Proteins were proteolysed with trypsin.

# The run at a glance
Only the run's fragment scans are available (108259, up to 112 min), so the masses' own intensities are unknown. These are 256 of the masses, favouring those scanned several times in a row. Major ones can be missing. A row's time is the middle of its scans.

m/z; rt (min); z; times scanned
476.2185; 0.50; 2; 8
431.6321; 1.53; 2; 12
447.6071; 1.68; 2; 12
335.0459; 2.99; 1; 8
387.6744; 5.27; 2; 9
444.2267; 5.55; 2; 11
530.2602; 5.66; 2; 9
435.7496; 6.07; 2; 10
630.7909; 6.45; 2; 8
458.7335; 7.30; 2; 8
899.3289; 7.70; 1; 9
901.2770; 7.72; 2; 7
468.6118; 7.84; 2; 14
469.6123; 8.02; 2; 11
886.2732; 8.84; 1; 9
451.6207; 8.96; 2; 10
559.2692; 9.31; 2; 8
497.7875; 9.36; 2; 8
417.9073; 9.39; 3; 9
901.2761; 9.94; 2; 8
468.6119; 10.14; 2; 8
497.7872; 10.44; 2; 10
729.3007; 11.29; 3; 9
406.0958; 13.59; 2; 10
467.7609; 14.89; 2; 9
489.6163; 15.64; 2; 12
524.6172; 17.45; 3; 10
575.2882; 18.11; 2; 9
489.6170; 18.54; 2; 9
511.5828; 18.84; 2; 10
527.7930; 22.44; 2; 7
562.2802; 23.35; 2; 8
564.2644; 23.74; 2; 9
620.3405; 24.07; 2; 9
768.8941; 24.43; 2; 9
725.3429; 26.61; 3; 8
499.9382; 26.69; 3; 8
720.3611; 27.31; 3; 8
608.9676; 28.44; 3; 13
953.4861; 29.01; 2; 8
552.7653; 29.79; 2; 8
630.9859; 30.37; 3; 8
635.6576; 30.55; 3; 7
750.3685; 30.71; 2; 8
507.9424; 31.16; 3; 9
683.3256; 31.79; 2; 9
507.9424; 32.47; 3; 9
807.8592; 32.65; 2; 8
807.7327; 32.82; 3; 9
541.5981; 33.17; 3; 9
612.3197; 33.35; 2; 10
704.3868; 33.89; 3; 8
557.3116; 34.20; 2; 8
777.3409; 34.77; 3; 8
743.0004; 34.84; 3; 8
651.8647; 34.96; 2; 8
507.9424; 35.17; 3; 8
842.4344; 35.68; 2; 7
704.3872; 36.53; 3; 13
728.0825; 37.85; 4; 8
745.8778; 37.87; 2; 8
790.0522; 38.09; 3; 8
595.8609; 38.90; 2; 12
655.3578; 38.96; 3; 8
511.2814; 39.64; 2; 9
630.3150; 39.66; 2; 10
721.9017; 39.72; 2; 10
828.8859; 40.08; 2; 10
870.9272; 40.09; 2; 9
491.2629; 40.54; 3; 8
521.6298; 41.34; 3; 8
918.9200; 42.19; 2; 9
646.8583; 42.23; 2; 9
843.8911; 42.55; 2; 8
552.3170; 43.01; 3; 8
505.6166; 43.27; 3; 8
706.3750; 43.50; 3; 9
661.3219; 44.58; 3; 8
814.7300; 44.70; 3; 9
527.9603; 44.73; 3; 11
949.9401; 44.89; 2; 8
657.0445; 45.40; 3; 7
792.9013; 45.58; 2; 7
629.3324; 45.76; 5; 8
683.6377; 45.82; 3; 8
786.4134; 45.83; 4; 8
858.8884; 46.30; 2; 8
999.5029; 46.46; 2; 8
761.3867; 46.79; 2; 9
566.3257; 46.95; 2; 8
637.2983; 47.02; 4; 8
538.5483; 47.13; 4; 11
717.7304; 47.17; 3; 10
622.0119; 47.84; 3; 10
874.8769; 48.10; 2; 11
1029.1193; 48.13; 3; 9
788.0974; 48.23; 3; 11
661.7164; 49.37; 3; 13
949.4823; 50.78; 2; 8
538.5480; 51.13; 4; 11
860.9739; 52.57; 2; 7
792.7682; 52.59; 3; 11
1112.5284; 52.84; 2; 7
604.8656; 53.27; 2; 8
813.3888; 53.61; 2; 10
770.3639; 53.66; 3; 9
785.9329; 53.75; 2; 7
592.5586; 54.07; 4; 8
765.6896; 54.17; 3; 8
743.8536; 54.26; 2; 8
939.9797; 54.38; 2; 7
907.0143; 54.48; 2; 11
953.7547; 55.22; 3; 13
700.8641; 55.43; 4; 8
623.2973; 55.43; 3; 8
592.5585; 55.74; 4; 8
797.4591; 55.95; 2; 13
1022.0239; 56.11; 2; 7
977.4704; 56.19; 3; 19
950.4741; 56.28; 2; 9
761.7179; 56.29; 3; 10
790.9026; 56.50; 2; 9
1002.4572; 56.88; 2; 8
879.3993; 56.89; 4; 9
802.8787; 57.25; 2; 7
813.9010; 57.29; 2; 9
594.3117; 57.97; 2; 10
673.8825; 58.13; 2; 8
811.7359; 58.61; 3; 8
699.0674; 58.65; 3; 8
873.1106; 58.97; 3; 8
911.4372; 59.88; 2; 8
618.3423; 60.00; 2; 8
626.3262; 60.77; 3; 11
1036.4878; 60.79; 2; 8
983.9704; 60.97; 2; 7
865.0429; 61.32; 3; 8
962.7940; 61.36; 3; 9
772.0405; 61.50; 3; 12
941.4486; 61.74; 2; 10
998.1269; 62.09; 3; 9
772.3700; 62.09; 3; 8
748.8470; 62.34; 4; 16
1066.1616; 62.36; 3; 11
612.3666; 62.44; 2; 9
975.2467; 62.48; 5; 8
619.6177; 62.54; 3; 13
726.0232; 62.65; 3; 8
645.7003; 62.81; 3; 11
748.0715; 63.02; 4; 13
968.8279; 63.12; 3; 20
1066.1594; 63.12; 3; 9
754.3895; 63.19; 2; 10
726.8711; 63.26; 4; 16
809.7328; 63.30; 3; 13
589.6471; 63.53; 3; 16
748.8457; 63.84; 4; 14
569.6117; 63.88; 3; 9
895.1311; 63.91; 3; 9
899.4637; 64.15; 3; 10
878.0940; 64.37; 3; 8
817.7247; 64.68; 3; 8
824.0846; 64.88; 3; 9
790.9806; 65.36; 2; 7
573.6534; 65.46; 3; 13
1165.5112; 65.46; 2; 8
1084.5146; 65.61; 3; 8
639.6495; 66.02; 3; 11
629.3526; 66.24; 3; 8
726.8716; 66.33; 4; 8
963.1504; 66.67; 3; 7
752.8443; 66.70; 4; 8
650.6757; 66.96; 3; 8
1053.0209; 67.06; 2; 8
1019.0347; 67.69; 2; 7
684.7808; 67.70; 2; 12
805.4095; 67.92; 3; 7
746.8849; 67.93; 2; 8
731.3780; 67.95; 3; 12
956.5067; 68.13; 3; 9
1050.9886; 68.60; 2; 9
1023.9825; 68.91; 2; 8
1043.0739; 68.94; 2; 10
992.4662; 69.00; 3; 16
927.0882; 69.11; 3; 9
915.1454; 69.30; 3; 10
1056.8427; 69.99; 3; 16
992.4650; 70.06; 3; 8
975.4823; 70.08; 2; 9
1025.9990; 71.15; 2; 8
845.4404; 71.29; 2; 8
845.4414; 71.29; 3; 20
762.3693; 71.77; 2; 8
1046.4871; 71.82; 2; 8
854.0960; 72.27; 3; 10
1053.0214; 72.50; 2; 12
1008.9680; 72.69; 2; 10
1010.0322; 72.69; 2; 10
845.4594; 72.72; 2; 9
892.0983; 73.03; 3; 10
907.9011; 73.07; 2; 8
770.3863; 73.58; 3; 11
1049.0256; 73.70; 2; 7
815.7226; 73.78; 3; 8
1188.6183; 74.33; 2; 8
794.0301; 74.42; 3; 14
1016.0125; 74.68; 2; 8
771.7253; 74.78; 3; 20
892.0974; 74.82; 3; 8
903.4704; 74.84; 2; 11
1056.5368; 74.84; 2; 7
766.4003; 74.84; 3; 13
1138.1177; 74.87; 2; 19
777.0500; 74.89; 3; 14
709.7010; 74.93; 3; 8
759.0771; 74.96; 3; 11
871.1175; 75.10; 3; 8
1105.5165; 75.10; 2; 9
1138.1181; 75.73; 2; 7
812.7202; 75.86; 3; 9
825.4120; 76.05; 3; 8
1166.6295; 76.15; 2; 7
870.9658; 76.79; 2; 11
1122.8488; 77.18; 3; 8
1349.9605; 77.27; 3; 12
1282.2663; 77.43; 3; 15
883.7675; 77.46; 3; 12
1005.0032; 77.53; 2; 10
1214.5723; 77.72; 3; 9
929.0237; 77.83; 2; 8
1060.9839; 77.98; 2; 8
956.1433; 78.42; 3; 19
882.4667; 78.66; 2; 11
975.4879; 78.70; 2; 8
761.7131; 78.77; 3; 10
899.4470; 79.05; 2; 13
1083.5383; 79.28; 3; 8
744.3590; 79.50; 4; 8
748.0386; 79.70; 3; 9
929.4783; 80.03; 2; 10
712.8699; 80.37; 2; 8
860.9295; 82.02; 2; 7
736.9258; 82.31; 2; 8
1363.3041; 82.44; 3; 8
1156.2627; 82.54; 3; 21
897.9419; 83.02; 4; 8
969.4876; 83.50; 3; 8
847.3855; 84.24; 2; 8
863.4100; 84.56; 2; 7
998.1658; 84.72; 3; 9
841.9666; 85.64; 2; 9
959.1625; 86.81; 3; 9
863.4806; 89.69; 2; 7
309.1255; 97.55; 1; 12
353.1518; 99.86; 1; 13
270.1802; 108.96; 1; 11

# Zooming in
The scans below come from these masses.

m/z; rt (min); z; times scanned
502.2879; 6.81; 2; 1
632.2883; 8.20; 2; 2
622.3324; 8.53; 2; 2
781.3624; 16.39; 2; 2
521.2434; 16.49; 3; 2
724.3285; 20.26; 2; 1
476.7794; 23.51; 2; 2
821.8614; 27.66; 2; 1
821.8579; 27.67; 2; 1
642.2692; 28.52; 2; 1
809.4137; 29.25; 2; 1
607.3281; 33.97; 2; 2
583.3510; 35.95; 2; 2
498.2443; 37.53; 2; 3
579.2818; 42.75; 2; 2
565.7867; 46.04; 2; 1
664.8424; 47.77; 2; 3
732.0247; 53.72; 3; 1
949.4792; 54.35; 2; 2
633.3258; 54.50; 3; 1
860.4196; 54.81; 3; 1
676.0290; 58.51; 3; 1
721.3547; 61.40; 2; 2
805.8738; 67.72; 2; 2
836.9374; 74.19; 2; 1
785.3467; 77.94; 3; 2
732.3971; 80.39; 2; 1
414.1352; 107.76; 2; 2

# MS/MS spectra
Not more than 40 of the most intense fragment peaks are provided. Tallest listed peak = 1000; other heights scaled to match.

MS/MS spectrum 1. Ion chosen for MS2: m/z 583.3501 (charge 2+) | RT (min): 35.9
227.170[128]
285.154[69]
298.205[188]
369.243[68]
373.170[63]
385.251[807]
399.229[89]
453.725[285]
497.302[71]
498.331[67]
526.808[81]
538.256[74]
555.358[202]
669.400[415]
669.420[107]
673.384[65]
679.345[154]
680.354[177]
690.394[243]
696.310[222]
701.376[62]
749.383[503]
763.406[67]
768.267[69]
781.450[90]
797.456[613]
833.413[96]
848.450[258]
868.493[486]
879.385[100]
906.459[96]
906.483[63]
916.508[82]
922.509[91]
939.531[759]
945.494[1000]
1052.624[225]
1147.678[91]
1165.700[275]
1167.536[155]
Peptide call: ILAAQNGIPLR
Confidence: 99%
Fragment ions:
227.170[128] <b2>
285.154[69] <int NGI>
298.205[188] <b3>
369.243[68] <b4>
373.170[63] <?>
385.251[807] <y3>
399.229[89] <y7(2+)>
453.725[285] <?>
497.302[71] <b5>
498.331[67] <y4>
526.808[81] <y10(2+)>
538.256[74] <?>
555.358[202] <y5>
669.400[415] <y6>
669.420[107] <?>
673.384[65] <?>
679.345[154] <?>
680.354[177] <?>
690.394[243] <?>
696.310[222] <?>
701.376[62] <?>
749.383[503] <?>
763.406[67] <?>
768.267[69] <?>
781.450[90] <b8>
797.456[613] <y7>
833.413[96] <?>
848.450[258] <?>
868.493[486] <y8>
879.385[100] <?>
906.459[96] <?>
906.483[63] <?>
916.508[82] <?>
922.509[91] <y9-NH3>
939.531[759] <y9>
945.494[1000] <?>
1052.624[225] <y10>
1147.678[91] <?>
1165.700[275] <precursor>
1167.536[155] <?>

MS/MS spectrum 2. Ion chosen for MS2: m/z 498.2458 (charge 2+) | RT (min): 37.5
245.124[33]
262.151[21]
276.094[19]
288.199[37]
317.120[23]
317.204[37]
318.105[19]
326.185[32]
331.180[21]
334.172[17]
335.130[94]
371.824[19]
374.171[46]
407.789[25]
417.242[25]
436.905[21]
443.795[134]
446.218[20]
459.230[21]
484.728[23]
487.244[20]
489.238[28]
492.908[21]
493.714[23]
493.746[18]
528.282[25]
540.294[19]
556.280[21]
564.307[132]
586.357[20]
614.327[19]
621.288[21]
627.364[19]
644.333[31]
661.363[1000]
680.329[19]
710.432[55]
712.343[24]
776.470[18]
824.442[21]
Peptide call: NGYPFELR
Confidence: 99%
Fragment ions:
245.124[33] <int PF>
262.151[21] <?>
276.094[19] <?>
288.199[37] <y2>
317.120[23] <b3-H2O>
317.204[37] <?>
318.105[19] <b3-NH3>
326.185[32] <?>
331.180[21] <y5(2+)>
334.172[17] <?>
335.130[94] <b3>
371.824[19] <?>
374.171[46] <?>
407.789[25] <?>
417.242[25] <y3>
436.905[21] <?>
443.795[134] <?>
446.218[20] <?>
459.230[21] <?>
484.728[23] <?>
487.244[20] <?>
489.238[28] <precursor-H2O(2+)>
492.908[21] <?>
493.714[23] <?>
493.746[18] <?>
528.282[25] <?>
540.294[19] <?>
556.280[21] <?>
564.307[132] <y4>
586.357[20] <?>
614.327[19] <?>
621.288[21] <?>
627.364[19] <?>
644.333[31] <y5-NH3>
661.363[1000] <y5>
680.329[19] <?>
710.432[55] <?>
712.343[24] <?>
776.470[18] <?>
824.442[21] <?>

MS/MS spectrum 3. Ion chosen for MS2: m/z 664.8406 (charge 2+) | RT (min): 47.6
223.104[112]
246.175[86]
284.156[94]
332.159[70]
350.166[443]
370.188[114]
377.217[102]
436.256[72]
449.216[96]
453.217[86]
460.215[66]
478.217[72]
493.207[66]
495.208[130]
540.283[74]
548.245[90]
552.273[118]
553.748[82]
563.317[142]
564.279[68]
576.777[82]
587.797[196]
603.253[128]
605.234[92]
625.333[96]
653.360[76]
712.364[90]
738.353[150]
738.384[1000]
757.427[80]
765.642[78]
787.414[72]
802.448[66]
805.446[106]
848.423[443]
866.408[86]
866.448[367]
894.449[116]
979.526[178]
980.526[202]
Peptide call: SYVLQPYTMVK
Confidence: 90%
Fragment ions:
223.104[112] <a2>
246.175[86] <?>
284.156[94] <?>
332.159[70] <b3-H2O>
350.166[443] <b3>
370.188[114] <?>
377.217[102] <y3>
436.256[72] <?>
449.216[96] <?>
453.217[86] <?>
460.215[66] <?>
478.217[72] <?>
493.207[66] <int PYTM>
495.208[130] <?>
540.283[74] <?>
548.245[90] <?>
552.273[118] <?>
553.748[82] <?>
563.317[142] <?>
564.279[68] <?>
576.777[82] <?>
587.797[196] <?>
603.253[128] <?>
605.234[92] <?>
625.333[96] <?>
653.360[76] <?>
712.364[90] <?>
738.353[150] <?>
738.384[1000] <y6>
757.427[80] <?>
765.642[78] <?>
787.414[72] <?>
802.448[66] <?>
805.446[106] <?>
848.423[443] <y7-H2O>
866.408[86] <?>
866.448[367] <y7>
894.449[116] <?>
979.526[178] <y8>
980.526[202] <y8 M+1>

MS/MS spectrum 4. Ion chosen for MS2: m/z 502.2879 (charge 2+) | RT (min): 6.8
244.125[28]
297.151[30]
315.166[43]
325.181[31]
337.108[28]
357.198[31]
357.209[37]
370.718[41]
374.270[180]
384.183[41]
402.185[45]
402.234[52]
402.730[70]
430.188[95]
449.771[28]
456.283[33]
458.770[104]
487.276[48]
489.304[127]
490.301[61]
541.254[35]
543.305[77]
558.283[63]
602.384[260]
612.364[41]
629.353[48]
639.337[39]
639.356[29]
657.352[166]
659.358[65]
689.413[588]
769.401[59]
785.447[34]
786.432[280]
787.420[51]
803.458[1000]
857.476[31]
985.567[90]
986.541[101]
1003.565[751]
Peptide call: SLNSIDKVK
Confidence: 99%
Fragment ions:
244.125[28] <?>
297.151[30] <b3-H2O>
315.166[43] <b3>
325.181[31] <?>
337.108[28] <?>
357.198[31] <?>
357.209[37] <int IDK>
370.718[41] <?>
374.270[180] <y3>
384.183[41] <b4-H2O>
402.185[45] <?>
402.234[52] <y7(2+)>
402.730[70] <?>
430.188[95] <int NSID>
449.771[28] <y8-H2O(2+)>
456.283[33] <int IDKV>
458.770[104] <y8(2+)>
487.276[48] <?>
489.304[127] <y4>
490.301[61] <?>
541.254[35] <?>
543.305[77] <?>
558.283[63] <?>
602.384[260] <y5>
612.364[41] <?>
629.353[48] <?>
639.337[39] <?>
639.356[29] <?>
657.352[166] <?>
659.358[65] <?>
689.413[588] <y6>
769.401[59] <?>
785.447[34] <y7-H2O>
786.432[280] <y7-NH3>
787.420[51] <?>
803.458[1000] <y7>
857.476[31] <b8>
985.567[90] <?>
986.541[101] <?>
1003.565[751] <?>

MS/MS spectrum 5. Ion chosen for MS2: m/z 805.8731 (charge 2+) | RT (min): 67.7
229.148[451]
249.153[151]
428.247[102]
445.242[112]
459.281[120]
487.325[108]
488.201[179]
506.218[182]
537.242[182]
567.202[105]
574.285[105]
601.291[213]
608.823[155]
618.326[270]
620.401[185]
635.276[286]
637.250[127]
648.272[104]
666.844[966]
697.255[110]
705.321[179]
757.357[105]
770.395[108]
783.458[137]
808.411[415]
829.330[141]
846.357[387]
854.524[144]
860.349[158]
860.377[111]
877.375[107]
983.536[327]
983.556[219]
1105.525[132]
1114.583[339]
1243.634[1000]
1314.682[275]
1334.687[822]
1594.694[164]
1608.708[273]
Peptide call: VYNEPNEFFGGQPI
Confidence: 60%
Fragment ions:
229.148[451] <?>
249.153[151] <?>
428.247[102] <?>
445.242[112] <?>
459.281[120] <?>
487.325[108] <?>
488.201[179] <?>
506.218[182] <b4>
537.242[182] <?>
567.202[105] <?>
574.285[105] <?>
601.291[213] <y6-NH3>
608.823[155] <?>
618.326[270] <y6>
620.401[185] <?>
635.276[286] <?>
637.250[127] <?>
648.272[104] <?>
666.844[966] <?>
697.255[110] <?>
705.321[179] <?>
757.357[105] <?>
770.395[108] <?>
783.458[137] <?>
808.411[415] <?>
829.330[141] <b7-NH3>
846.357[387] <b7>
854.524[144] <?>
860.349[158] <?>
860.377[111] <?>
877.375[107] <?>
983.536[327] <?>
983.556[219] <?>
1105.525[132] <y10>
1114.583[339] <?>
1243.634[1000] <?>
1314.682[275] <?>
1334.687[822] <?>
1594.694[164] <?>
1608.708[273] <?>

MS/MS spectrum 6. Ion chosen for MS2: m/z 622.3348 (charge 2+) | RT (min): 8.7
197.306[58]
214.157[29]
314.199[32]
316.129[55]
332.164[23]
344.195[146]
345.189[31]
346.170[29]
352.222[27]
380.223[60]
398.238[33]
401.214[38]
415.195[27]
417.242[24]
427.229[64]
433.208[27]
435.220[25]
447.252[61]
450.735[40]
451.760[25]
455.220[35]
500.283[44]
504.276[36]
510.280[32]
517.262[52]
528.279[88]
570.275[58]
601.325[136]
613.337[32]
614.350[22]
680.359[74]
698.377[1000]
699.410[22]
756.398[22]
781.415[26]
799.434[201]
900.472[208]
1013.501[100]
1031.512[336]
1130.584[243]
Peptide call: IVMTTPPGKDGK
Confidence: 99%
Fragment ions:
197.306[58] <?>
214.157[29] <?>
314.199[32] <?>
316.129[55] <?>
332.164[23] <?>
344.195[146] <b3>
345.189[31] <?>
346.170[29] <?>
352.222[27] <?>
380.223[60] <?>
398.238[33] <?>
401.214[38] <?>
415.195[27] <?>
417.242[24] <?>
427.229[64] <b4-H2O>
433.208[27] <int VMTT>
435.220[25] <?>
447.252[61] <y4>
450.735[40] <y9(2+)>
451.760[25] <?>
455.220[35] <int PGKDG>
500.283[44] <?>
504.276[36] <y5>
510.280[32] <?>
517.262[52] <?>
528.279[88] <b5-H2O>
570.275[58] <?>
601.325[136] <y6>
613.337[32] <precursor-H2O(2+)>
614.350[22] <?>
680.359[74] <y7-H2O>
698.377[1000] <y7>
699.410[22] <?>
756.398[22] <?>
781.415[26] <y8-H2O>
799.434[201] <y8>
900.472[208] <y9>
1013.501[100] <y10-H2O>
1031.512[336] <y10>
1130.584[243] <y11>

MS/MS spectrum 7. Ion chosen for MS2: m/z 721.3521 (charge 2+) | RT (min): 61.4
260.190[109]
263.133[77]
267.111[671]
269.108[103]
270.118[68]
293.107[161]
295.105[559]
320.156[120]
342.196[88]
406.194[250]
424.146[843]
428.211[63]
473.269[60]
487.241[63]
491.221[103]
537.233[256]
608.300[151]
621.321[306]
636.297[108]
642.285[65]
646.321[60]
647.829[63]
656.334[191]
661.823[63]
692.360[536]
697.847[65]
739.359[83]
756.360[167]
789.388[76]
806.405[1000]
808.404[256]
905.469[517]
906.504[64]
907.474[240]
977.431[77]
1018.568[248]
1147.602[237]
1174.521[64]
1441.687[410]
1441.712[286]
Peptide call: MYEIVKENPYR
Confidence: 25%
Alternative assignments: MYEVIKENPYR (15%)
Fragment ions, taking the likeliest candidate:
260.190[109] <?>
263.133[77] <?>
267.111[671] <a2>
269.108[103] <?>
270.118[68] <?>
293.107[161] <int YE>
295.105[559] <b2>
320.156[120] <?>
342.196[88] <int EIV>
406.194[250] <int YEI>
424.146[843] <b3>
428.211[63] <?>
473.269[60] <?>
487.241[63] <?>
491.221[103] <?>
537.233[256] <b4>
608.300[151] <a5>
621.321[306] <?>
636.297[108] <b5>
642.285[65] <?>
646.321[60] <?>
647.829[63] <?>
656.334[191] <?>
661.823[63] <?>
692.360[536] <?>
697.847[65] <?>
739.359[83] <?>
756.360[167] <?>
789.388[76] <y6-NH3>
806.405[1000] <y6>
808.404[256] <?>
905.469[517] <y7>
906.504[64] <?>
907.474[240] <?>
977.431[77] <?>
1018.568[248] <y8>
1147.602[237] <y9>
1174.521[64] <?>
1441.687[410] <precursor>
1441.712[286] <?>

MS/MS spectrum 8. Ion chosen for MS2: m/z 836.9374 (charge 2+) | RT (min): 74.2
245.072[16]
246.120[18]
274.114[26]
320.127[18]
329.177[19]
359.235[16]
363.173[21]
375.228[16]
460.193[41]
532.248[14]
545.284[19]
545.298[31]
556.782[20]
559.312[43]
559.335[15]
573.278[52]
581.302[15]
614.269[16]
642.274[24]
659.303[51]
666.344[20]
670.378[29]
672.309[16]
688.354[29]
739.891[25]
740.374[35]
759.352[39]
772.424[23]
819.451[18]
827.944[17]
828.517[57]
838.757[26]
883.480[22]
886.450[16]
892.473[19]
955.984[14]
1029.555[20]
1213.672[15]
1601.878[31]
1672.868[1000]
Peptide call: TDKDIADLIEAELAR
Confidence: 90%
Fragment ions:
245.072[16] <?>
246.120[18] <?>
274.114[26] <?>
320.127[18] <?>
329.177[19] <?>
359.235[16] <y3>
363.173[21] <?>
375.228[16] <?>
460.193[41] <b4>
532.248[14] <?>
545.284[19] <a5>
545.298[31] <?>
556.782[20] <?>
559.312[43] <y5>
559.335[15] <?>
573.278[52] <b5>
581.302[15] <?>
614.269[16] <?>
642.274[24] <?>
659.303[51] <?>
666.344[20] <?>
670.378[29] <?>
672.309[16] <?>
688.354[29] <y6>
739.891[25] <?>
740.374[35] <?>
759.352[39] <b7>
772.424[23] <?>
819.451[18] <?>
827.944[17] <precursor-H2O(2+)>
828.517[57] <?>
838.757[26] <?>
883.480[22] <?>
886.450[16] <?>
892.473[19] <?>
955.984[14] <?>
1029.555[20] <y9>
1213.672[15] <y11>
1601.878[31] <?>
1672.868[1000] <?>

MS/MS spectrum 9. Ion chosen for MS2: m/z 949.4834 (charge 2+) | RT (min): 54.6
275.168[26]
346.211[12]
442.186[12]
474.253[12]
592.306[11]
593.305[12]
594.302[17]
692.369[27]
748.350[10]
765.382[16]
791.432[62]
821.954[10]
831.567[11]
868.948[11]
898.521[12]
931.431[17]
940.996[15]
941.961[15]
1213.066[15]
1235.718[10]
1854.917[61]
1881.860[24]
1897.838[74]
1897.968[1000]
Peptide call: HGIDGLVVIGGDGSFAGAQK
Confidence: 90%
Fragment ions:
275.168[26] <y2>
346.211[12] <y3>
442.186[12] <?>
474.253[12] <?>
592.306[11] <?>
593.305[12] <b6>
594.302[17] <?>
692.369[27] <b7>
748.350[10] <y8-NH3>
765.382[16] <y8>
791.432[62] <b8>
821.954[10] <?>
831.567[11] <?>
868.948[11] <?>
898.521[12] <?>
931.431[17] <?>
940.996[15] <precursor-NH3(2+)>
941.961[15] <?>
1213.066[15] <?>
1235.718[10] <?>
1854.917[61] <?>
1881.860[24] <?>
1897.838[74] <?>
1897.968[1000] <precursor>

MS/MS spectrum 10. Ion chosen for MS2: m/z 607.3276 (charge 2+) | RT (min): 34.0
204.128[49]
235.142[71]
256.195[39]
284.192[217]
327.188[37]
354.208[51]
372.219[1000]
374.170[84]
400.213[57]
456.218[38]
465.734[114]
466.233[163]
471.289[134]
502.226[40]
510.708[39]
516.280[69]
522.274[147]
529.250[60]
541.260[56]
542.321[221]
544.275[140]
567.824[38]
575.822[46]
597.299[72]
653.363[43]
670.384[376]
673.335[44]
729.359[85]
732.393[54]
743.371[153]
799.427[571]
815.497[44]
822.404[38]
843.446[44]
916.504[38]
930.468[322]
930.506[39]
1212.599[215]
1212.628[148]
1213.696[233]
Peptide call: GILMEQAVPAGK
Confidence: 99%
Fragment ions:
204.128[49] <y2>
235.142[71] <?>
256.195[39] <a3>
284.192[217] <b3>
327.188[37] <y7-NH3(2+)>
354.208[51] <y4-H2O>
372.219[1000] <y4>
374.170[84] <int LME>
400.213[57] <y8(2+)>
456.218[38] <?>
465.734[114] <y9(2+)>
466.233[163] <?>
471.289[134] <y5>
502.226[40] <int LMEQ>
510.708[39] <?>
516.280[69] <a5>
522.274[147] <y10(2+)>
529.250[60] <?>
541.260[56] <?>
542.321[221] <y6>
544.275[140] <b5>
567.824[38] <?>
575.822[46] <?>
597.299[72] <?>
653.363[43] <y7-NH3>
670.384[376] <y7>
673.335[44] <?>
729.359[85] <?>
732.393[54] <?>
743.371[153] <b7>
799.427[571] <y8>
815.497[44] <?>
822.404[38] <?>
843.446[44] <?>
916.504[38] <?>
930.468[322] <y9>
930.506[39] <?>
1212.599[215] <?>
1212.628[148] <?>
1213.696[233] <?>

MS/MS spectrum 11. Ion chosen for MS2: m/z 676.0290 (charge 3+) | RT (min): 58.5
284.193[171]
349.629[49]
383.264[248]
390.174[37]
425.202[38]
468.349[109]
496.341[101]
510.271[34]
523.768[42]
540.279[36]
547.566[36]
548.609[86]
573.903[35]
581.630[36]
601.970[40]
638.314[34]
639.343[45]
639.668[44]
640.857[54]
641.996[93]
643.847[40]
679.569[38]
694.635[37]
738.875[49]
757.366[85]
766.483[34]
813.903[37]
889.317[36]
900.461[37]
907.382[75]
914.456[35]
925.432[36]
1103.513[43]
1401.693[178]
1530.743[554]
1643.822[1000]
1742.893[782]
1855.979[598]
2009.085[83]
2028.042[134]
Peptide call: GIIVIEDNKPDAIELMQK
Confidence: 90%
Fragment ions:
284.193[171] <b3>
349.629[49] <?>
383.264[248] <b4>
390.174[37] <?>
425.202[38] <?>
468.349[109] <a5>
496.341[101] <b5>
510.271[34] <?>
523.768[42] <?>
540.279[36] <?>
547.566[36] <?>
548.609[86] <?>
573.903[35] <?>
581.630[36] <?>
601.970[40] <?>
638.314[34] <?>
639.343[45] <?>
639.668[44] <?>
640.857[54] <?>
641.996[93] <?>
643.847[40] <y11(2+)>
679.569[38] <?>
694.635[37] <?>
738.875[49] <?>
757.366[85] <y13-NH3(2+)>
766.483[34] <?>
813.903[37] <y14-NH3(2+)>
889.317[36] <?>
900.461[37] <?>
907.382[75] <?>
914.456[35] <?>
925.432[36] <?>
1103.513[43] <?>
1401.693[178] <y12>
1530.743[554] <y13>
1643.822[1000] <y14>
1742.893[782] <y15>
1855.979[598] <y16>
2009.085[83] <?>
2028.042[134] <?>

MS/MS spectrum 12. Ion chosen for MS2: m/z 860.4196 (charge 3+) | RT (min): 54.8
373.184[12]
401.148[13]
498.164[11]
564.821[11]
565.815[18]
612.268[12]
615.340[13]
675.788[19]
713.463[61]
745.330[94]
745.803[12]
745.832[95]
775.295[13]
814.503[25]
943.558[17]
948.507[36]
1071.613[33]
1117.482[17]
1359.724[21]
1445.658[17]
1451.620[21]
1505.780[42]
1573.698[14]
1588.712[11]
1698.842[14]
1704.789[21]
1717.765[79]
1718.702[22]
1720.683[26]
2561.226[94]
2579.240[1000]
Peptide call: C[Pyro-carbamidomethyl]KENGQNFLFETGQETPVTLKR
Confidence: 40%
Fragment ions:
373.184[12] <?>
401.148[13] <b3>
498.164[11] <b4-NH3>
564.821[11] <y10(2+)>
565.815[18] <?>
612.268[12] <?>
615.340[13] <y11(2+)>
675.788[19] <b11(2+)>
713.463[61] <y6>
745.330[94] <?>
745.803[12] <?>
745.832[95] <b13-H2O(2+)>
775.295[13] <?>
814.503[25] <y7>
943.558[17] <y8>
948.507[36] <?>
1071.613[33] <y9>
1117.482[17] <?>
1359.724[21] <?>
1445.658[17] <?>
1451.620[21] <b12>
1505.780[42] <y13>
1573.698[14] <?>
1588.712[11] <?>
1698.842[14] <?>
1704.789[21] <?>
1717.765[79] <?>
1718.702[22] <?>
1720.683[26] <?>
2561.226[94] <?>
2579.240[1000] <precursor>

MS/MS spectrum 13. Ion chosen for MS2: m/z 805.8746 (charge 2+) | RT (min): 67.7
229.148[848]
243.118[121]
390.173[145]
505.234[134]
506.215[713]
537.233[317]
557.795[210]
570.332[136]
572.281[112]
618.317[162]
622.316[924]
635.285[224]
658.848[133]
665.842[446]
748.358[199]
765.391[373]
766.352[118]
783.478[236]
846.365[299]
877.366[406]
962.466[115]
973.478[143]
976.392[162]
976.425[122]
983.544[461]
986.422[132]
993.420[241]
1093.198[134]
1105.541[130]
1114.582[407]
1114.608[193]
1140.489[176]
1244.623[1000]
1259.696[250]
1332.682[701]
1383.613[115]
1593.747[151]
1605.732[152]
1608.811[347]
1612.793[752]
Peptide call: VYNEPNEFFGGQPI
Confidence: 80%
Fragment ions:
229.148[848] <y2>
243.118[121] <?>
390.173[145] <int FGGQ>
505.234[134] <?>
506.215[713] <b4>
537.233[317] <?>
557.795[210] <?>
570.332[136] <?>
572.281[112] <?>
618.317[162] <y6>
622.316[924] <?>
635.285[224] <?>
658.848[133] <?>
665.842[446] <?>
748.358[199] <y7-NH3>
765.391[373] <y7>
766.352[118] <?>
783.478[236] <?>
846.365[299] <b7>
877.366[406] <?>
962.466[115] <?>
973.478[143] <?>
976.392[162] <b8-NH3>
976.425[122] <?>
983.544[461] <?>
986.422[132] <?>
993.420[241] <b8>
1093.198[134] <?>
1105.541[130] <y10>
1114.582[407] <?>
1114.608[193] <?>
1140.489[176] <b9>
1244.623[1000] <?>
1259.696[250] <?>
1332.682[701] <?>
1383.613[115] <?>
1593.747[151] <?>
1605.732[152] <?>
1608.811[347] <?>
1612.793[752] <?>

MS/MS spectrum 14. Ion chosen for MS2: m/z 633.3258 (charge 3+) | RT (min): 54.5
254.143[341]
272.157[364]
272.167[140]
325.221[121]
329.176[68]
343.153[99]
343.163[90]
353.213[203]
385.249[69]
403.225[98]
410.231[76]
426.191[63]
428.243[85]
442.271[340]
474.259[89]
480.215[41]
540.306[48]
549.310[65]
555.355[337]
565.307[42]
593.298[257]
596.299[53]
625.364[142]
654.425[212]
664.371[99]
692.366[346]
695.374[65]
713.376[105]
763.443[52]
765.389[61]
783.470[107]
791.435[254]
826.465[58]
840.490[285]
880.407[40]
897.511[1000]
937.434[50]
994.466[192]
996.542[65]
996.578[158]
The same neutral mass as scan 9, at another charge and at about the same time. Shared peaks include scan 9's b6, b7, b8 and y8.
Peptide call: HGIDGLVVIGGDGSFAGAQK
Confidence: 99%
Fragment ions:
254.143[341] <?>
272.157[364] <?>
272.167[140] <?>
325.221[121] <?>
329.176[68] <y3-NH3>
343.153[99] <?>
343.163[90] <?>
353.213[203] <?>
385.249[69] <?>
403.225[98] <y4>
410.231[76] <?>
426.191[63] <?>
428.243[85] <?>
442.271[340] <?>
474.259[89] <y5>
480.215[41] <b5>
540.306[48] <?>
549.310[65] <?>
555.355[337] <?>
565.307[42] <a6>
593.298[257] <b6>
596.299[53] <?>
625.364[142] <?>
654.425[212] <?>
664.371[99] <a7>
692.366[346] <b7>
695.374[65] <?>
713.376[105] <?>
763.443[52] <a8>
765.389[61] <y8>
783.470[107] <?>
791.435[254] <b8>
826.465[58] <?>
840.490[285] <?>
880.407[40] <y9>
897.511[1000] <?>
937.434[50] <y10>
994.466[192] <y11>
996.542[65] <?>
996.578[158] <?>

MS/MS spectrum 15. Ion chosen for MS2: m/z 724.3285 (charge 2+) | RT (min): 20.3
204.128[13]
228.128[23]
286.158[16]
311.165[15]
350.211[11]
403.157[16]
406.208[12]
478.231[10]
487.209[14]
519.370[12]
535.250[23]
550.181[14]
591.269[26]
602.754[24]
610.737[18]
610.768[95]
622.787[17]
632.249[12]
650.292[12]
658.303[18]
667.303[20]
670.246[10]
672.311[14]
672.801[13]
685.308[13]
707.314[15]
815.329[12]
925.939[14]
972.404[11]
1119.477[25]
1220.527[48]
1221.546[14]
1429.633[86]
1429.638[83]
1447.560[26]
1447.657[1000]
Peptide call: NITFDANHEMAGK
Confidence: 99%
Fragment ions:
204.128[13] <?>
228.128[23] <?>
286.158[16] <?>
311.165[15] <b3-H2O>
350.211[11] <?>
403.157[16] <?>
406.208[12] <y4>
478.231[10] <?>
487.209[14] <?>
519.370[12] <?>
535.250[23] <y5>
550.181[14] <?>
591.269[26] <b5>
602.754[24] <?>
610.737[18] <?>
610.768[95] <y11(2+)>
622.787[17] <?>
632.249[12] <?>
650.292[12] <?>
658.303[18] <y12-H2O(2+)>
667.303[20] <y12(2+)>
670.246[10] <?>
672.311[14] <y6>
672.801[13] <?>
685.308[13] <?>
707.314[15] <?>
815.329[12] <?>
925.939[14] <?>
972.404[11] <y9>
1119.477[25] <y10>
1220.527[48] <y11>
1221.546[14] <?>
1429.633[86] <?>
1429.638[83] <?>
1447.560[26] <?>
1447.657[1000] <precursor>

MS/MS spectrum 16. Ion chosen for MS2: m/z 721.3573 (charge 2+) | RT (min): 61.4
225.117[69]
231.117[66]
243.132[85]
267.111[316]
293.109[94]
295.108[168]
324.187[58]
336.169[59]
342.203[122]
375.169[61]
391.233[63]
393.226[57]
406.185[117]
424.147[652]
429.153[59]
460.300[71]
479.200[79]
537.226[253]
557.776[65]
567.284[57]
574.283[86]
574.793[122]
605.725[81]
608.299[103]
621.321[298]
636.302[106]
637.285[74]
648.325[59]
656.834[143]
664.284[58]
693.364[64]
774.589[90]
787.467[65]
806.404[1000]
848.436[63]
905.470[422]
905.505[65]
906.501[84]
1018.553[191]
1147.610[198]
Peptide call: MYEVIKENPYR
Confidence: 30%
Alternative assignments: MYEIVKENPYR (10%)
Fragment ions, taking the likeliest candidate:
225.117[69] <?>
231.117[66] <?>
243.132[85] <?>
267.111[316] <a2>
293.109[94] <?>
295.108[168] <b2>
324.187[58] <?>
336.169[59] <?>
342.203[122] <?>
375.169[61] <?>
391.233[63] <?>
393.226[57] <?>
406.185[117] <?>
424.147[652] <b3>
429.153[59] <?>
460.300[71] <?>
479.200[79] <?>
537.226[253] <?>
557.776[65] <?>
567.284[57] <?>
574.283[86] <?>
574.793[122] <?>
605.725[81] <?>
608.299[103] <a5>
621.321[298] <?>
636.302[106] <b5>
637.285[74] <?>
648.325[59] <?>
656.834[143] <?>
664.284[58] <?>
693.364[64] <?>
774.589[90] <?>
787.467[65] <?>
806.404[1000] <y6>
848.436[63] <?>
905.470[422] <?>
905.505[65] <?>
906.501[84] <?>
1018.553[191] <y8>
1147.610[198] <?>

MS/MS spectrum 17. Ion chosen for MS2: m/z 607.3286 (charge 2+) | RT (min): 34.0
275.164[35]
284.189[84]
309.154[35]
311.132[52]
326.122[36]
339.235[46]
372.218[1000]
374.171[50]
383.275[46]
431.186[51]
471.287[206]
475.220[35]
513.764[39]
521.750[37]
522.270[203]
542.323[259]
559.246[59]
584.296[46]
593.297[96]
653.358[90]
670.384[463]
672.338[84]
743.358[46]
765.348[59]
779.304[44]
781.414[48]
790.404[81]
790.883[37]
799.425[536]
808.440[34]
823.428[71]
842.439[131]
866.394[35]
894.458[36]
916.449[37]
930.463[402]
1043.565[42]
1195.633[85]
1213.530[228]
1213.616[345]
Same precursor as scan 10 and at about the same time. Shared peaks include that scan's b7, y4, y5, y6, y7, y8, y9 and y10(2+).
Peptide call: GILMEQAVPAGK
Confidence: 99%
Fragment ions:
275.164[35] <?>
284.189[84] <b3>
309.154[35] <?>
311.132[52] <?>
326.122[36] <?>
339.235[46] <?>
372.218[1000] <y4>
374.171[50] <int LME>
383.275[46] <?>
431.186[51] <?>
471.287[206] <y5>
475.220[35] <?>
513.764[39] <y10-NH3(2+)>
521.750[37] <?>
522.270[203] <y10(2+)>
542.323[259] <y6>
559.246[59] <?>
584.296[46] <?>
593.297[96] <?>
653.358[90] <y7-NH3>
670.384[463] <y7>
672.338[84] <b6>
743.358[46] <b7>
765.348[59] <?>
779.304[44] <?>
781.414[48] <y8-H2O>
790.404[81] <?>
790.883[37] <?>
799.425[536] <y8>
808.440[34] <?>
823.428[71] <?>
842.439[131] <b8>
866.394[35] <?>
894.458[36] <?>
916.449[37] <?>
930.463[402] <y9>
1043.565[42] <y10>
1195.633[85] <?>
1213.530[228] <?>
1213.616[345] <?>

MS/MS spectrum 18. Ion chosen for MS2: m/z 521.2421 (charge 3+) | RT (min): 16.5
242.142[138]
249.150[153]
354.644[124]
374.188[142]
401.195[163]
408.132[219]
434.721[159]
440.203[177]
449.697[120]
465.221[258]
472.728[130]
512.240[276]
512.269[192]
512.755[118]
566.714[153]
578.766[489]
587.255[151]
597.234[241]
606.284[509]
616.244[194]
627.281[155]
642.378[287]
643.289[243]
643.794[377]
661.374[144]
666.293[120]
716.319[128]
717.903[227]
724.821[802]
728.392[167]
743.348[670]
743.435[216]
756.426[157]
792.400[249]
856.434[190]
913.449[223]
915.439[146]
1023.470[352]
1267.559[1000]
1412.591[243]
Peptide call: LYEDQGLHC[Carbamidomethyl]EVAK
Confidence: 99%
Fragment ions:
242.142[138] <?>
249.150[153] <?>
354.644[124] <?>
374.188[142] <?>
401.195[163] <?>
408.132[219] <?>
434.721[159] <?>
440.203[177] <?>
449.697[120] <?>
465.221[258] <?>
472.728[130] <?>
512.240[276] <?>
512.269[192] <?>
512.755[118] <y9-NH3(2+)>
566.714[153] <?>
578.766[489] <y10(2+)>
587.255[151] <?>
597.234[241] <?>
606.284[509] <y5>
616.244[194] <?>
627.281[155] <?>
642.378[287] <?>
643.289[243] <y11(2+)>
643.794[377] <y11(2+) M+1>
661.374[144] <?>
666.293[120] <?>
716.319[128] <y12-NH3(2+)>
717.903[227] <?>
724.821[802] <y12(2+)>
728.392[167] <?>
743.348[670] <y6>
743.435[216] <?>
756.426[157] <?>
792.400[249] <?>
856.434[190] <y7>
913.449[223] <y8>
915.439[146] <?>
1023.470[352] <?>
1267.559[1000] <y11-H2O>
1412.591[243] <?>

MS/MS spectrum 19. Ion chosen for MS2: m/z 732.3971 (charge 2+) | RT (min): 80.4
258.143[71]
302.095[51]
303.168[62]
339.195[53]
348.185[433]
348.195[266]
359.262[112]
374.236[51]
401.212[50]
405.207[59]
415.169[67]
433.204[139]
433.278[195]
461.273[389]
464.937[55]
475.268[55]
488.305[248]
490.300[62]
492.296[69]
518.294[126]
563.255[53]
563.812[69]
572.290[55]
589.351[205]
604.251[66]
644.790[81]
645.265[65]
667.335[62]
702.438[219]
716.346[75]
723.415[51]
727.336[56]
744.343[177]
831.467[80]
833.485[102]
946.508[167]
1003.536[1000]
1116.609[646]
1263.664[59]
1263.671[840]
Peptide call: SIFLGDELTEVLK
Confidence: 99%
Fragment ions:
258.143[71] <?>
302.095[51] <int GDE>
303.168[62] <?>
339.195[53] <?>
348.185[433] <?>
348.195[266] <b3>
359.262[112] <y3>
374.236[51] <?>
401.212[50] <?>
405.207[59] <?>
415.169[67] <?>
433.204[139] <int FLGD>
433.278[195] <a4>
461.273[389] <b4>
464.937[55] <?>
475.268[55] <?>
488.305[248] <y4>
490.300[62] <a5>
492.296[69] <?>
518.294[126] <b5>
563.255[53] <?>
563.812[69] <?>
572.290[55] <?>
589.351[205] <y5>
604.251[66] <?>
644.790[81] <?>
645.265[65] <?>
667.335[62] <?>
702.438[219] <y6>
716.346[75] <?>
723.415[51] <?>
727.336[56] <?>
744.343[177] <b7-H2O>
831.467[80] <y7>
833.485[102] <?>
946.508[167] <y8>
1003.536[1000] <y9>
1116.609[646] <y10>
1263.664[59] <?>
1263.671[840] <y11>

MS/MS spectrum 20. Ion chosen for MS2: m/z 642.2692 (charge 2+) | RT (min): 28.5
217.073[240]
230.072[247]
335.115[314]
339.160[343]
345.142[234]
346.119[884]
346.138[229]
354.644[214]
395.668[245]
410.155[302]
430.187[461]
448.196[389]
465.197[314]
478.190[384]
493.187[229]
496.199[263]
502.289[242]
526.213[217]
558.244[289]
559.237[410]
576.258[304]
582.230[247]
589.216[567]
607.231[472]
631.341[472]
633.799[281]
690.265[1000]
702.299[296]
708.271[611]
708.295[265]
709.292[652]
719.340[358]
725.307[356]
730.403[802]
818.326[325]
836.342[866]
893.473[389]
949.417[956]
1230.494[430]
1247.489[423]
Peptide call: TEDFNTQLNDS
Confidence: 99%
Fragment ions:
217.073[240] <?>
230.072[247] <?>
335.115[314] <y3>
339.160[343] <?>
345.142[234] <?>
346.119[884] <b3>
346.138[229] <?>
354.644[214] <?>
395.668[245] <?>
410.155[302] <?>
430.187[461] <y4-H2O>
448.196[389] <y4>
465.197[314] <?>
478.190[384] <int DFNT>
493.187[229] <b4>
496.199[263] <?>
502.289[242] <?>
526.213[217] <?>
558.244[289] <y5-H2O>
559.237[410] <y5-NH3>
576.258[304] <y5>
582.230[247] <?>
589.216[567] <b5-H2O>
607.231[472] <b5>
631.341[472] <?>
633.799[281] <?>
690.265[1000] <b6-H2O>
702.299[296] <?>
708.271[611] <?>
708.295[265] <b6>
709.292[652] <?>
719.340[358] <?>
725.307[356] <?>
730.403[802] <?>
818.326[325] <b7-H2O>
836.342[866] <b7>
893.473[389] <?>
949.417[956] <b8>
1230.494[430] <?>
1247.489[423] <?>

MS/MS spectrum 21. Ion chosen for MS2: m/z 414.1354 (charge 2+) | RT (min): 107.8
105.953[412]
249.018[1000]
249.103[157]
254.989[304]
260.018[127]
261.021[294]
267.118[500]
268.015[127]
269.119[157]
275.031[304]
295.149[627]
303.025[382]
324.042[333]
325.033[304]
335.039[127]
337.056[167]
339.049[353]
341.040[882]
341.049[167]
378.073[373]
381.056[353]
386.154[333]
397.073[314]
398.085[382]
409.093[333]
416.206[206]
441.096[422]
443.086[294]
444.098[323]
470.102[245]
Peptide call: no reliable match

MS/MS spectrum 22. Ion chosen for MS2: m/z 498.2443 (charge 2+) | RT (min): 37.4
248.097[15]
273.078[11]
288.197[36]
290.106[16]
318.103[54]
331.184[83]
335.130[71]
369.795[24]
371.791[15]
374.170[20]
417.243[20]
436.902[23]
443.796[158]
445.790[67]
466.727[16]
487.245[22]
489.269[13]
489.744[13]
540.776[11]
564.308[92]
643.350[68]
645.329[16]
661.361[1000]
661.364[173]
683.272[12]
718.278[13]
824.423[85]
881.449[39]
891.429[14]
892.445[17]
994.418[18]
Same precursor as scan 2 and at about the same time. The peaks in common include that scan's b3, y2, y3, y4, y5 and y5(2+).
Peptide call: NGYPFELR
Confidence: 99%
Fragment ions:
248.097[15] <?>
273.078[11] <?>
288.197[36] <y2>
290.106[16] <?>
318.103[54] <b3-NH3>
331.184[83] <y5(2+)>
335.130[71] <b3>
369.795[24] <?>
371.791[15] <?>
374.170[20] <int PFE>
417.243[20] <y3>
436.902[23] <?>
443.796[158] <?>
445.790[67] <?>
466.727[16] <?>
487.245[22] <?>
489.269[13] <?>
489.744[13] <?>
540.776[11] <?>
564.308[92] <y4>
643.350[68] <y5-H2O>
645.329[16] <?>
661.361[1000] <?>
661.364[173] <y5>
683.272[12] <?>
718.278[13] <?>
824.423[85] <y6>
881.449[39] <y7>
891.429[14] <?>
892.445[17] <?>
994.418[18] <?>

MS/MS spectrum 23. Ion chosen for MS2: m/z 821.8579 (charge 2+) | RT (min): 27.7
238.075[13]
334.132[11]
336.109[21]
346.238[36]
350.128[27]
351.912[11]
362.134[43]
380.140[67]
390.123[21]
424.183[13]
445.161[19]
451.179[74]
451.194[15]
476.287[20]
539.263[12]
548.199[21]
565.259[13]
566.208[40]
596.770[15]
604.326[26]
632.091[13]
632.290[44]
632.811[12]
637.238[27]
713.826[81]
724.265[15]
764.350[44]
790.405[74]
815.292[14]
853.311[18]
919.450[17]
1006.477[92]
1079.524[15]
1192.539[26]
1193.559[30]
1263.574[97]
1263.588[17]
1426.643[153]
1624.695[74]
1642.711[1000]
Peptide call: DTYADASEWEEKAK
Confidence: 99%
Fragment ions:
238.075[13] <?>
334.132[11] <?>
336.109[21] <?>
346.238[36] <y3>
350.128[27] <?>
351.912[11] <?>
362.134[43] <b3-H2O>
380.140[67] <b3>
390.123[21] <?>
424.183[13] <?>
445.161[19] <?>
451.179[74] <b4>
451.194[15] <?>
476.287[20] <?>
539.263[12] <y9(2+)>
548.199[21] <b5-H2O>
565.259[13] <?>
566.208[40] <b5>
596.770[15] <y10(2+)>
604.326[26] <y5>
632.091[13] <?>
632.290[44] <y11(2+)>
632.811[12] <?>
637.238[27] <b6>
713.826[81] <y12(2+)>
724.265[15] <b7>
764.350[44] <y13(2+)>
790.405[74] <y6>
815.292[14] <?>
853.311[18] <b8>
919.450[17] <y7>
1006.477[92] <y8>
1079.524[15] <?>
1192.539[26] <y10>
1193.559[30] <?>
1263.574[97] <?>
1263.588[17] <y11>
1426.643[153] <y12>
1624.695[74] <?>
1642.711[1000] <precursor>

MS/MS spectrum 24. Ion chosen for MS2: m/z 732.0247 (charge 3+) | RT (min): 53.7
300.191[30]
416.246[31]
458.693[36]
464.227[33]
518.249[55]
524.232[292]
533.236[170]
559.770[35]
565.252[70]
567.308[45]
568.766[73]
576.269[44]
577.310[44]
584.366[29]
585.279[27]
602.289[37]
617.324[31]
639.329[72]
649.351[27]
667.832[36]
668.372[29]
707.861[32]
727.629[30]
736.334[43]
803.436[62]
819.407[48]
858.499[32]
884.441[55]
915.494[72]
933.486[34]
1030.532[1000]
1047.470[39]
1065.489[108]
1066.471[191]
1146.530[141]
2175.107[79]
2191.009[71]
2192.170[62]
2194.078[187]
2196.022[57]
Peptide call: AKVNC[Carbamidomethyl]YGANSVPEGVAIMWK
Confidence: 90%
Fragment ions:
300.191[30] <?>
416.246[31] <?>
458.693[36] <?>
464.227[33] <y3>
518.249[55] <?>
524.232[292] <b10-H2O(2+)>
533.236[170] <b10(2+)>
559.770[35] <?>
565.252[70] <?>
567.308[45] <int PEGVAI>
568.766[73] <?>
576.269[44] <?>
577.310[44] <y4>
584.366[29] <?>
585.279[27] <?>
602.289[37] <?>
617.324[31] <?>
639.329[72] <?>
649.351[27] <?>
667.832[36] <?>
668.372[29] <?>
707.861[32] <?>
727.629[30] <?>
736.334[43] <b6>
803.436[62] <?>
819.407[48] <?>
858.499[32] <?>
884.441[55] <?>
915.494[72] <?>
933.486[34] <y8>
1030.532[1000] <y9>
1047.470[39] <b10-H2O>
1065.489[108] <b10>
1066.471[191] <?>
1146.530[141] <b11-H2O>
2175.107[79] <?>
2191.009[71] <?>
2192.170[62] <?>
2194.078[187] <?>
2196.022[57] <?>

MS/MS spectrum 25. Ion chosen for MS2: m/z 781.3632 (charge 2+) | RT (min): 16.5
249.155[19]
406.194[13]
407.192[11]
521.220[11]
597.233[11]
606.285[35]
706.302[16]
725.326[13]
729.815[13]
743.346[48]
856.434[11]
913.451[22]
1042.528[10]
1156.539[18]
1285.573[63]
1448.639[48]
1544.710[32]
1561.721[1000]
Same neutral mass as scan 18, in a different charge state and at about the same time. Recurring here: that scan's y5, y6, y7 and y8.
Peptide call: LYEDQGLHC[Carbamidomethyl]EVAK
Confidence: 99%
Fragment ions:
249.155[19] <a2>
406.194[13] <b3>
407.192[11] <?>
521.220[11] <b4>
597.233[11] <?>
606.285[35] <y5>
706.302[16] <b6>
725.326[13] <y6-H2O>
729.815[13] <?>
743.346[48] <y6>
856.434[11] <y7>
913.451[22] <y8>
1042.528[10] <?>
1156.539[18] <y10>
1285.573[63] <y11>
1448.639[48] <y12>
1544.710[32] <?>
1561.721[1000] <precursor>

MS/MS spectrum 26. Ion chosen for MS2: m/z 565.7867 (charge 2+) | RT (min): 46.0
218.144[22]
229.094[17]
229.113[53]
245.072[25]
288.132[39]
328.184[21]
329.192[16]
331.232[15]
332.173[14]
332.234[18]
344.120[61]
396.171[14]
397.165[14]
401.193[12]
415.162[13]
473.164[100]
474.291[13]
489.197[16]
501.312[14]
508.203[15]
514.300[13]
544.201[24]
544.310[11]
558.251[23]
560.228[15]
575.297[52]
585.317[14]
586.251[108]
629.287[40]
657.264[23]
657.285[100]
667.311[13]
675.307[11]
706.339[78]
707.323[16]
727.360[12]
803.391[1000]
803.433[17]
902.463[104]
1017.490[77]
Peptide call: LDVPMDELAK
Confidence: 99%
Fragment ions:
218.144[22] <?>
229.094[17] <?>
229.113[53] <?>
245.072[25] <?>
288.132[39] <?>
328.184[21] <b3>
329.192[16] <?>
331.232[15] <y3>
332.173[14] <?>
332.234[18] <?>
344.120[61] <?>
396.171[14] <?>
397.165[14] <?>
401.193[12] <?>
415.162[13] <?>
473.164[100] <int PMDE>
474.291[13] <?>
489.197[16] <int MDEL>
501.312[14] <?>
508.203[15] <?>
514.300[13] <?>
544.201[24] <?>
544.310[11] <?>
558.251[23] <?>
560.228[15] <?>
575.297[52] <y5>
585.317[14] <?>
586.251[108] <int PMDEL>
629.287[40] <?>
657.264[23] <?>
657.285[100] <int PMDELA>
667.311[13] <?>
675.307[11] <?>
706.339[78] <y6>
707.323[16] <?>
727.360[12] <?>
803.391[1000] <y7>
803.433[17] <?>
902.463[104] <y8>
1017.490[77] <y9>

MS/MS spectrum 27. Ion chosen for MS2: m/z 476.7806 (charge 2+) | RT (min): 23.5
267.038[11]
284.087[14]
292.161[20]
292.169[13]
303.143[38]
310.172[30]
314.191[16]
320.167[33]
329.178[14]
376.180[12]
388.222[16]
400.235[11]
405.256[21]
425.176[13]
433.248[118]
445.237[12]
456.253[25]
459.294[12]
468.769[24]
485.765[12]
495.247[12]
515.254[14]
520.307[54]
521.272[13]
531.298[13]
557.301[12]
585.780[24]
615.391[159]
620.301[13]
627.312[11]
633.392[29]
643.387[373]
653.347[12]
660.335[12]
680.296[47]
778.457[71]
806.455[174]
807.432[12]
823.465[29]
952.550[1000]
Peptide call: YRIPLYK
Confidence: 98%
Fragment ions:
267.038[11] <?>
284.087[14] <?>
292.161[20] <y2-H2O>
292.169[13] <a2>
303.143[38] <b2-NH3>
310.172[30] <y2>
314.191[16] <?>
320.167[33] <b2>
329.178[14] <?>
376.180[12] <?>
388.222[16] <?>
400.235[11] <?>
405.256[21] <a3>
425.176[13] <?>
433.248[118] <b3>
445.237[12] <?>
456.253[25] <?>
459.294[12] <?>
468.769[24] <?>
485.765[12] <?>
495.247[12] <?>
515.254[14] <?>
520.307[54] <y4>
521.272[13] <?>
531.298[13] <?>
557.301[12] <?>
585.780[24] <?>
615.391[159] <a5>
620.301[13] <?>
627.312[11] <?>
633.392[29] <y5>
643.387[373] <b5>
653.347[12] <?>
660.335[12] <?>
680.296[47] <?>
778.457[71] <a6>
806.455[174] <b6>
807.432[12] <?>
823.465[29] <?>
952.550[1000] <precursor>

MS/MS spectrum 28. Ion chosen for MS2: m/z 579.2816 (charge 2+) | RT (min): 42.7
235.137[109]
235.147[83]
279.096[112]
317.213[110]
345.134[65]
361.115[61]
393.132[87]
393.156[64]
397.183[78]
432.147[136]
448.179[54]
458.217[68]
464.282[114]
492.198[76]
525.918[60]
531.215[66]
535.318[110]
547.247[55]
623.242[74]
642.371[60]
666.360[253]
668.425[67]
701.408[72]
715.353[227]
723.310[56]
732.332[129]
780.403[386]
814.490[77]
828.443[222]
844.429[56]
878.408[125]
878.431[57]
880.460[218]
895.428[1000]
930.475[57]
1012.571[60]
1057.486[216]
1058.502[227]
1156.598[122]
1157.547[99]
Peptide call: VYDNMAFGLK
Confidence: 99%
Fragment ions:
235.137[109] <?>
235.147[83] <a2>
279.096[112] <int YD>
317.213[110] <y3>
345.134[65] <?>
361.115[61] <int DNM>
393.132[87] <?>
393.156[64] <?>
397.183[78] <?>
432.147[136] <?>
448.179[54] <?>
458.217[68] <?>
464.282[114] <y4>
492.198[76] <b4>
525.918[60] <?>
531.215[66] <?>
535.318[110] <y5>
547.247[55] <?>
623.242[74] <b5>
642.371[60] <?>
666.360[253] <y6>
668.425[67] <?>
701.408[72] <?>
715.353[227] <?>
723.310[56] <?>
732.332[129] <?>
780.403[386] <y7>
814.490[77] <?>
828.443[222] <?>
844.429[56] <?>
878.408[125] <y8-NH3>
878.431[57] <?>
880.460[218] <?>
895.428[1000] <y8>
930.475[57] <?>
1012.571[60] <?>
1057.486[216] <?>
1058.502[227] <y9>
1156.598[122] <?>
1157.547[99] <?>

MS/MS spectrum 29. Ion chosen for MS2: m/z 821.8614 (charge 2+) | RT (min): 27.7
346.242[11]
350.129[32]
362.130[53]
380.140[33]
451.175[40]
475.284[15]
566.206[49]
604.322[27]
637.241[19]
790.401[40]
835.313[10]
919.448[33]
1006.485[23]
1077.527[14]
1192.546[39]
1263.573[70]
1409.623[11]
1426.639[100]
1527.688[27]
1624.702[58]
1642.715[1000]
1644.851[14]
The same precursor as scan 23 and at about the same time. The peaks in common include scan 23's y3, y5, y6, y7, y8, y10, y11 and y12.
Peptide call: DTYADASEWEEKAK
Confidence: 99%
Fragment ions:
346.242[11] <y3>
350.129[32] <?>
362.130[53] <b3-H2O>
380.140[33] <b3>
451.175[40] <b4>
475.284[15] <y4>
566.206[49] <b5>
604.322[27] <y5>
637.241[19] <b6>
790.401[40] <y6>
835.313[10] <b8-H2O>
919.448[33] <y7>
1006.485[23] <y8>
1077.527[14] <y9>
1192.546[39] <y10>
1263.573[70] <y11>
1409.623[11] <y12-NH3>
1426.639[100] <y12>
1527.688[27] <y13>
1624.702[58] <?>
1642.715[1000] <precursor>
1644.851[14] <?>

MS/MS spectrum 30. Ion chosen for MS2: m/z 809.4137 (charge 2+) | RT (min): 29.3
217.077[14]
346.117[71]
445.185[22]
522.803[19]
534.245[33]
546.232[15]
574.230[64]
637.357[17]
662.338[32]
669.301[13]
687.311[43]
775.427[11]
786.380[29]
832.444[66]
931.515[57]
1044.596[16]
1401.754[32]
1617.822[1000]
Peptide call: SEEVEIVGIKEETR
Confidence: 99%
Fragment ions:
217.077[14] <b2>
346.117[71] <b3>
445.185[22] <b4>
522.803[19] <y9(2+)>
534.245[33] <y4>
546.232[15] <a5>
574.230[64] <b5>
637.357[17] <?>
662.338[32] <y5>
669.301[13] <b6-H2O>
687.311[43] <b6>
775.427[11] <y6>
786.380[29] <b7>
832.444[66] <y7>
931.515[57] <y8>
1044.596[16] <y9>
1401.754[32] <y12>
1617.822[1000] <precursor>

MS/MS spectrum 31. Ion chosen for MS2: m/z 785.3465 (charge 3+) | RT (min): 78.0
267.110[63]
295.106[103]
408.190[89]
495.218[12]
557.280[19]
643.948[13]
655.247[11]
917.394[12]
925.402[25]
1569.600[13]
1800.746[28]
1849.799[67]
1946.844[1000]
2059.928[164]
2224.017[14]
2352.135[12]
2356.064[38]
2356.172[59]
Peptide call: MYLPPDANC[Carbamidomethyl]LLSC[Carbamidomethyl]FDHC[Carbamidomethyl]IK
Confidence: 60%
Fragment ions:
267.110[63] <a2>
295.106[103] <b2>
408.190[89] <b3>
495.218[12] <int PPDAN>
557.280[19] <y4>
643.948[13] <?>
655.247[11] <int PPDANC[Carbamidomethyl]>
917.394[12] <?>
925.402[25] <y15(2+)>
1569.600[13] <?>
1800.746[28] <?>
1849.799[67] <y15>
1946.844[1000] <y16>
2059.928[164] <y17>
2224.017[14] <?>
2352.135[12] <?>
2356.064[38] <?>
2356.172[59] <?>

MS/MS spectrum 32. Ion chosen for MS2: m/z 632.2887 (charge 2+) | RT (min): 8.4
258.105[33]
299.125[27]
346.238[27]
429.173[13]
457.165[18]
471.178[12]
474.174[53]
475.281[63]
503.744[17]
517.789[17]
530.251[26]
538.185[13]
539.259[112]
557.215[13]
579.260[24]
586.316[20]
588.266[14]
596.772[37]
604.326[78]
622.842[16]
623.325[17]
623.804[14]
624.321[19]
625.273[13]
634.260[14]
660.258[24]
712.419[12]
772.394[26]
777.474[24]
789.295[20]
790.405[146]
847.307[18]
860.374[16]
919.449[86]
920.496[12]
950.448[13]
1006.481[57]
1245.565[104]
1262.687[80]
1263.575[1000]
Against scan 23, the neutral mass is about 379.14 Da lighter. The peaks in common include scan 23's y3, y5, y6, y7, y8, y9(2+) and y10(2+). Shifted by that mass: that scan's b6 to 258.105 (b3 here), b8 to 474.174 (b5 here).
Peptide call: ADASEWEEKAK
Confidence: 99%
Fragment ions:
258.105[33] <b3>
299.125[27] <?>
346.238[27] <y3>
429.173[13] <?>
457.165[18] <?>
471.178[12] <?>
474.174[53] <b5>
475.281[63] <y4>
503.744[17] <y8(2+)>
517.789[17] <?>
530.251[26] <y9-H2O(2+)>
538.185[13] <?>
539.259[112] <y9(2+)>
557.215[13] <?>
579.260[24] <?>
586.316[20] <y5-H2O>
588.266[14] <y10-NH3(2+)>
596.772[37] <y10(2+)>
604.326[78] <y5>
622.842[16] <?>
623.325[17] <?>
623.804[14] <?>
624.321[19] <?>
625.273[13] <?>
634.260[14] <?>
660.258[24] <b6>
712.419[12] <?>
772.394[26] <y6-H2O>
777.474[24] <?>
789.295[20] <b7>
790.405[146] <y6>
847.307[18] <?>
860.374[16] <?>
919.449[86] <y7>
920.496[12] <?>
950.448[13] <?>
1006.481[57] <y8>
1245.565[104] <?>
1262.687[80] <?>
1263.575[1000] <precursor>

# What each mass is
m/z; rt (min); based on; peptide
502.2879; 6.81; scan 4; SLNSIDKVK
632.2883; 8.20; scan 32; ADASEWEEKAK
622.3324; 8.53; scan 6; IVMTTPPGKDGK
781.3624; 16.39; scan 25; LYEDQGLHC[Carbamidomethyl]EVAK
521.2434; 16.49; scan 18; LYEDQGLHC[Carbamidomethyl]EVAK
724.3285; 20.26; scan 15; NITFDANHEMAGK
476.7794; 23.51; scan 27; YRIPLYK
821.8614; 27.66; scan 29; DTYADASEWEEKAK
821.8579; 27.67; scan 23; DTYADASEWEEKAK
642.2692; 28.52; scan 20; TEDFNTQLNDS
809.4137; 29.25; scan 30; SEEVEIVGIKEETR
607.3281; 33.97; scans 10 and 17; GILMEQAVPAGK
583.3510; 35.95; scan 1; ILAAQNGIPLR
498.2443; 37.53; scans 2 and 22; NGYPFELR
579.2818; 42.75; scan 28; VYDNMAFGLK
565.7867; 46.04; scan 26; LDVPMDELAK
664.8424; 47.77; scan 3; SYVLQPYTMVK
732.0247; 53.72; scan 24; AKVNC[Carbamidomethyl]YGANSVPEGVAIMWK
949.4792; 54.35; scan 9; HGIDGLVVIGGDGSFAGAQK
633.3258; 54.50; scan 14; HGIDGLVVIGGDGSFAGAQK
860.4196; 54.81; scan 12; C[Pyro-carbamidomethyl]KENGQNFLFETGQETPVTLKR (only a guess)
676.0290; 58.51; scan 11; GIIVIEDNKPDAIELMQK
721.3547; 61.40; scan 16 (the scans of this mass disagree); MYEVIKENPYR (only a guess)
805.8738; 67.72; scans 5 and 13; VYNEPNEFFGGQPI (uncertain)
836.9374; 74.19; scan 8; TDKDIADLIEAELAR
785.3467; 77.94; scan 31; MYLPPDANC[Carbamidomethyl]LLSC[Carbamidomethyl]FDHC[Carbamidomethyl]IK (uncertain)
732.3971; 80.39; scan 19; SIFLGDELTEVLK
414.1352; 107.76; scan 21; unlabelled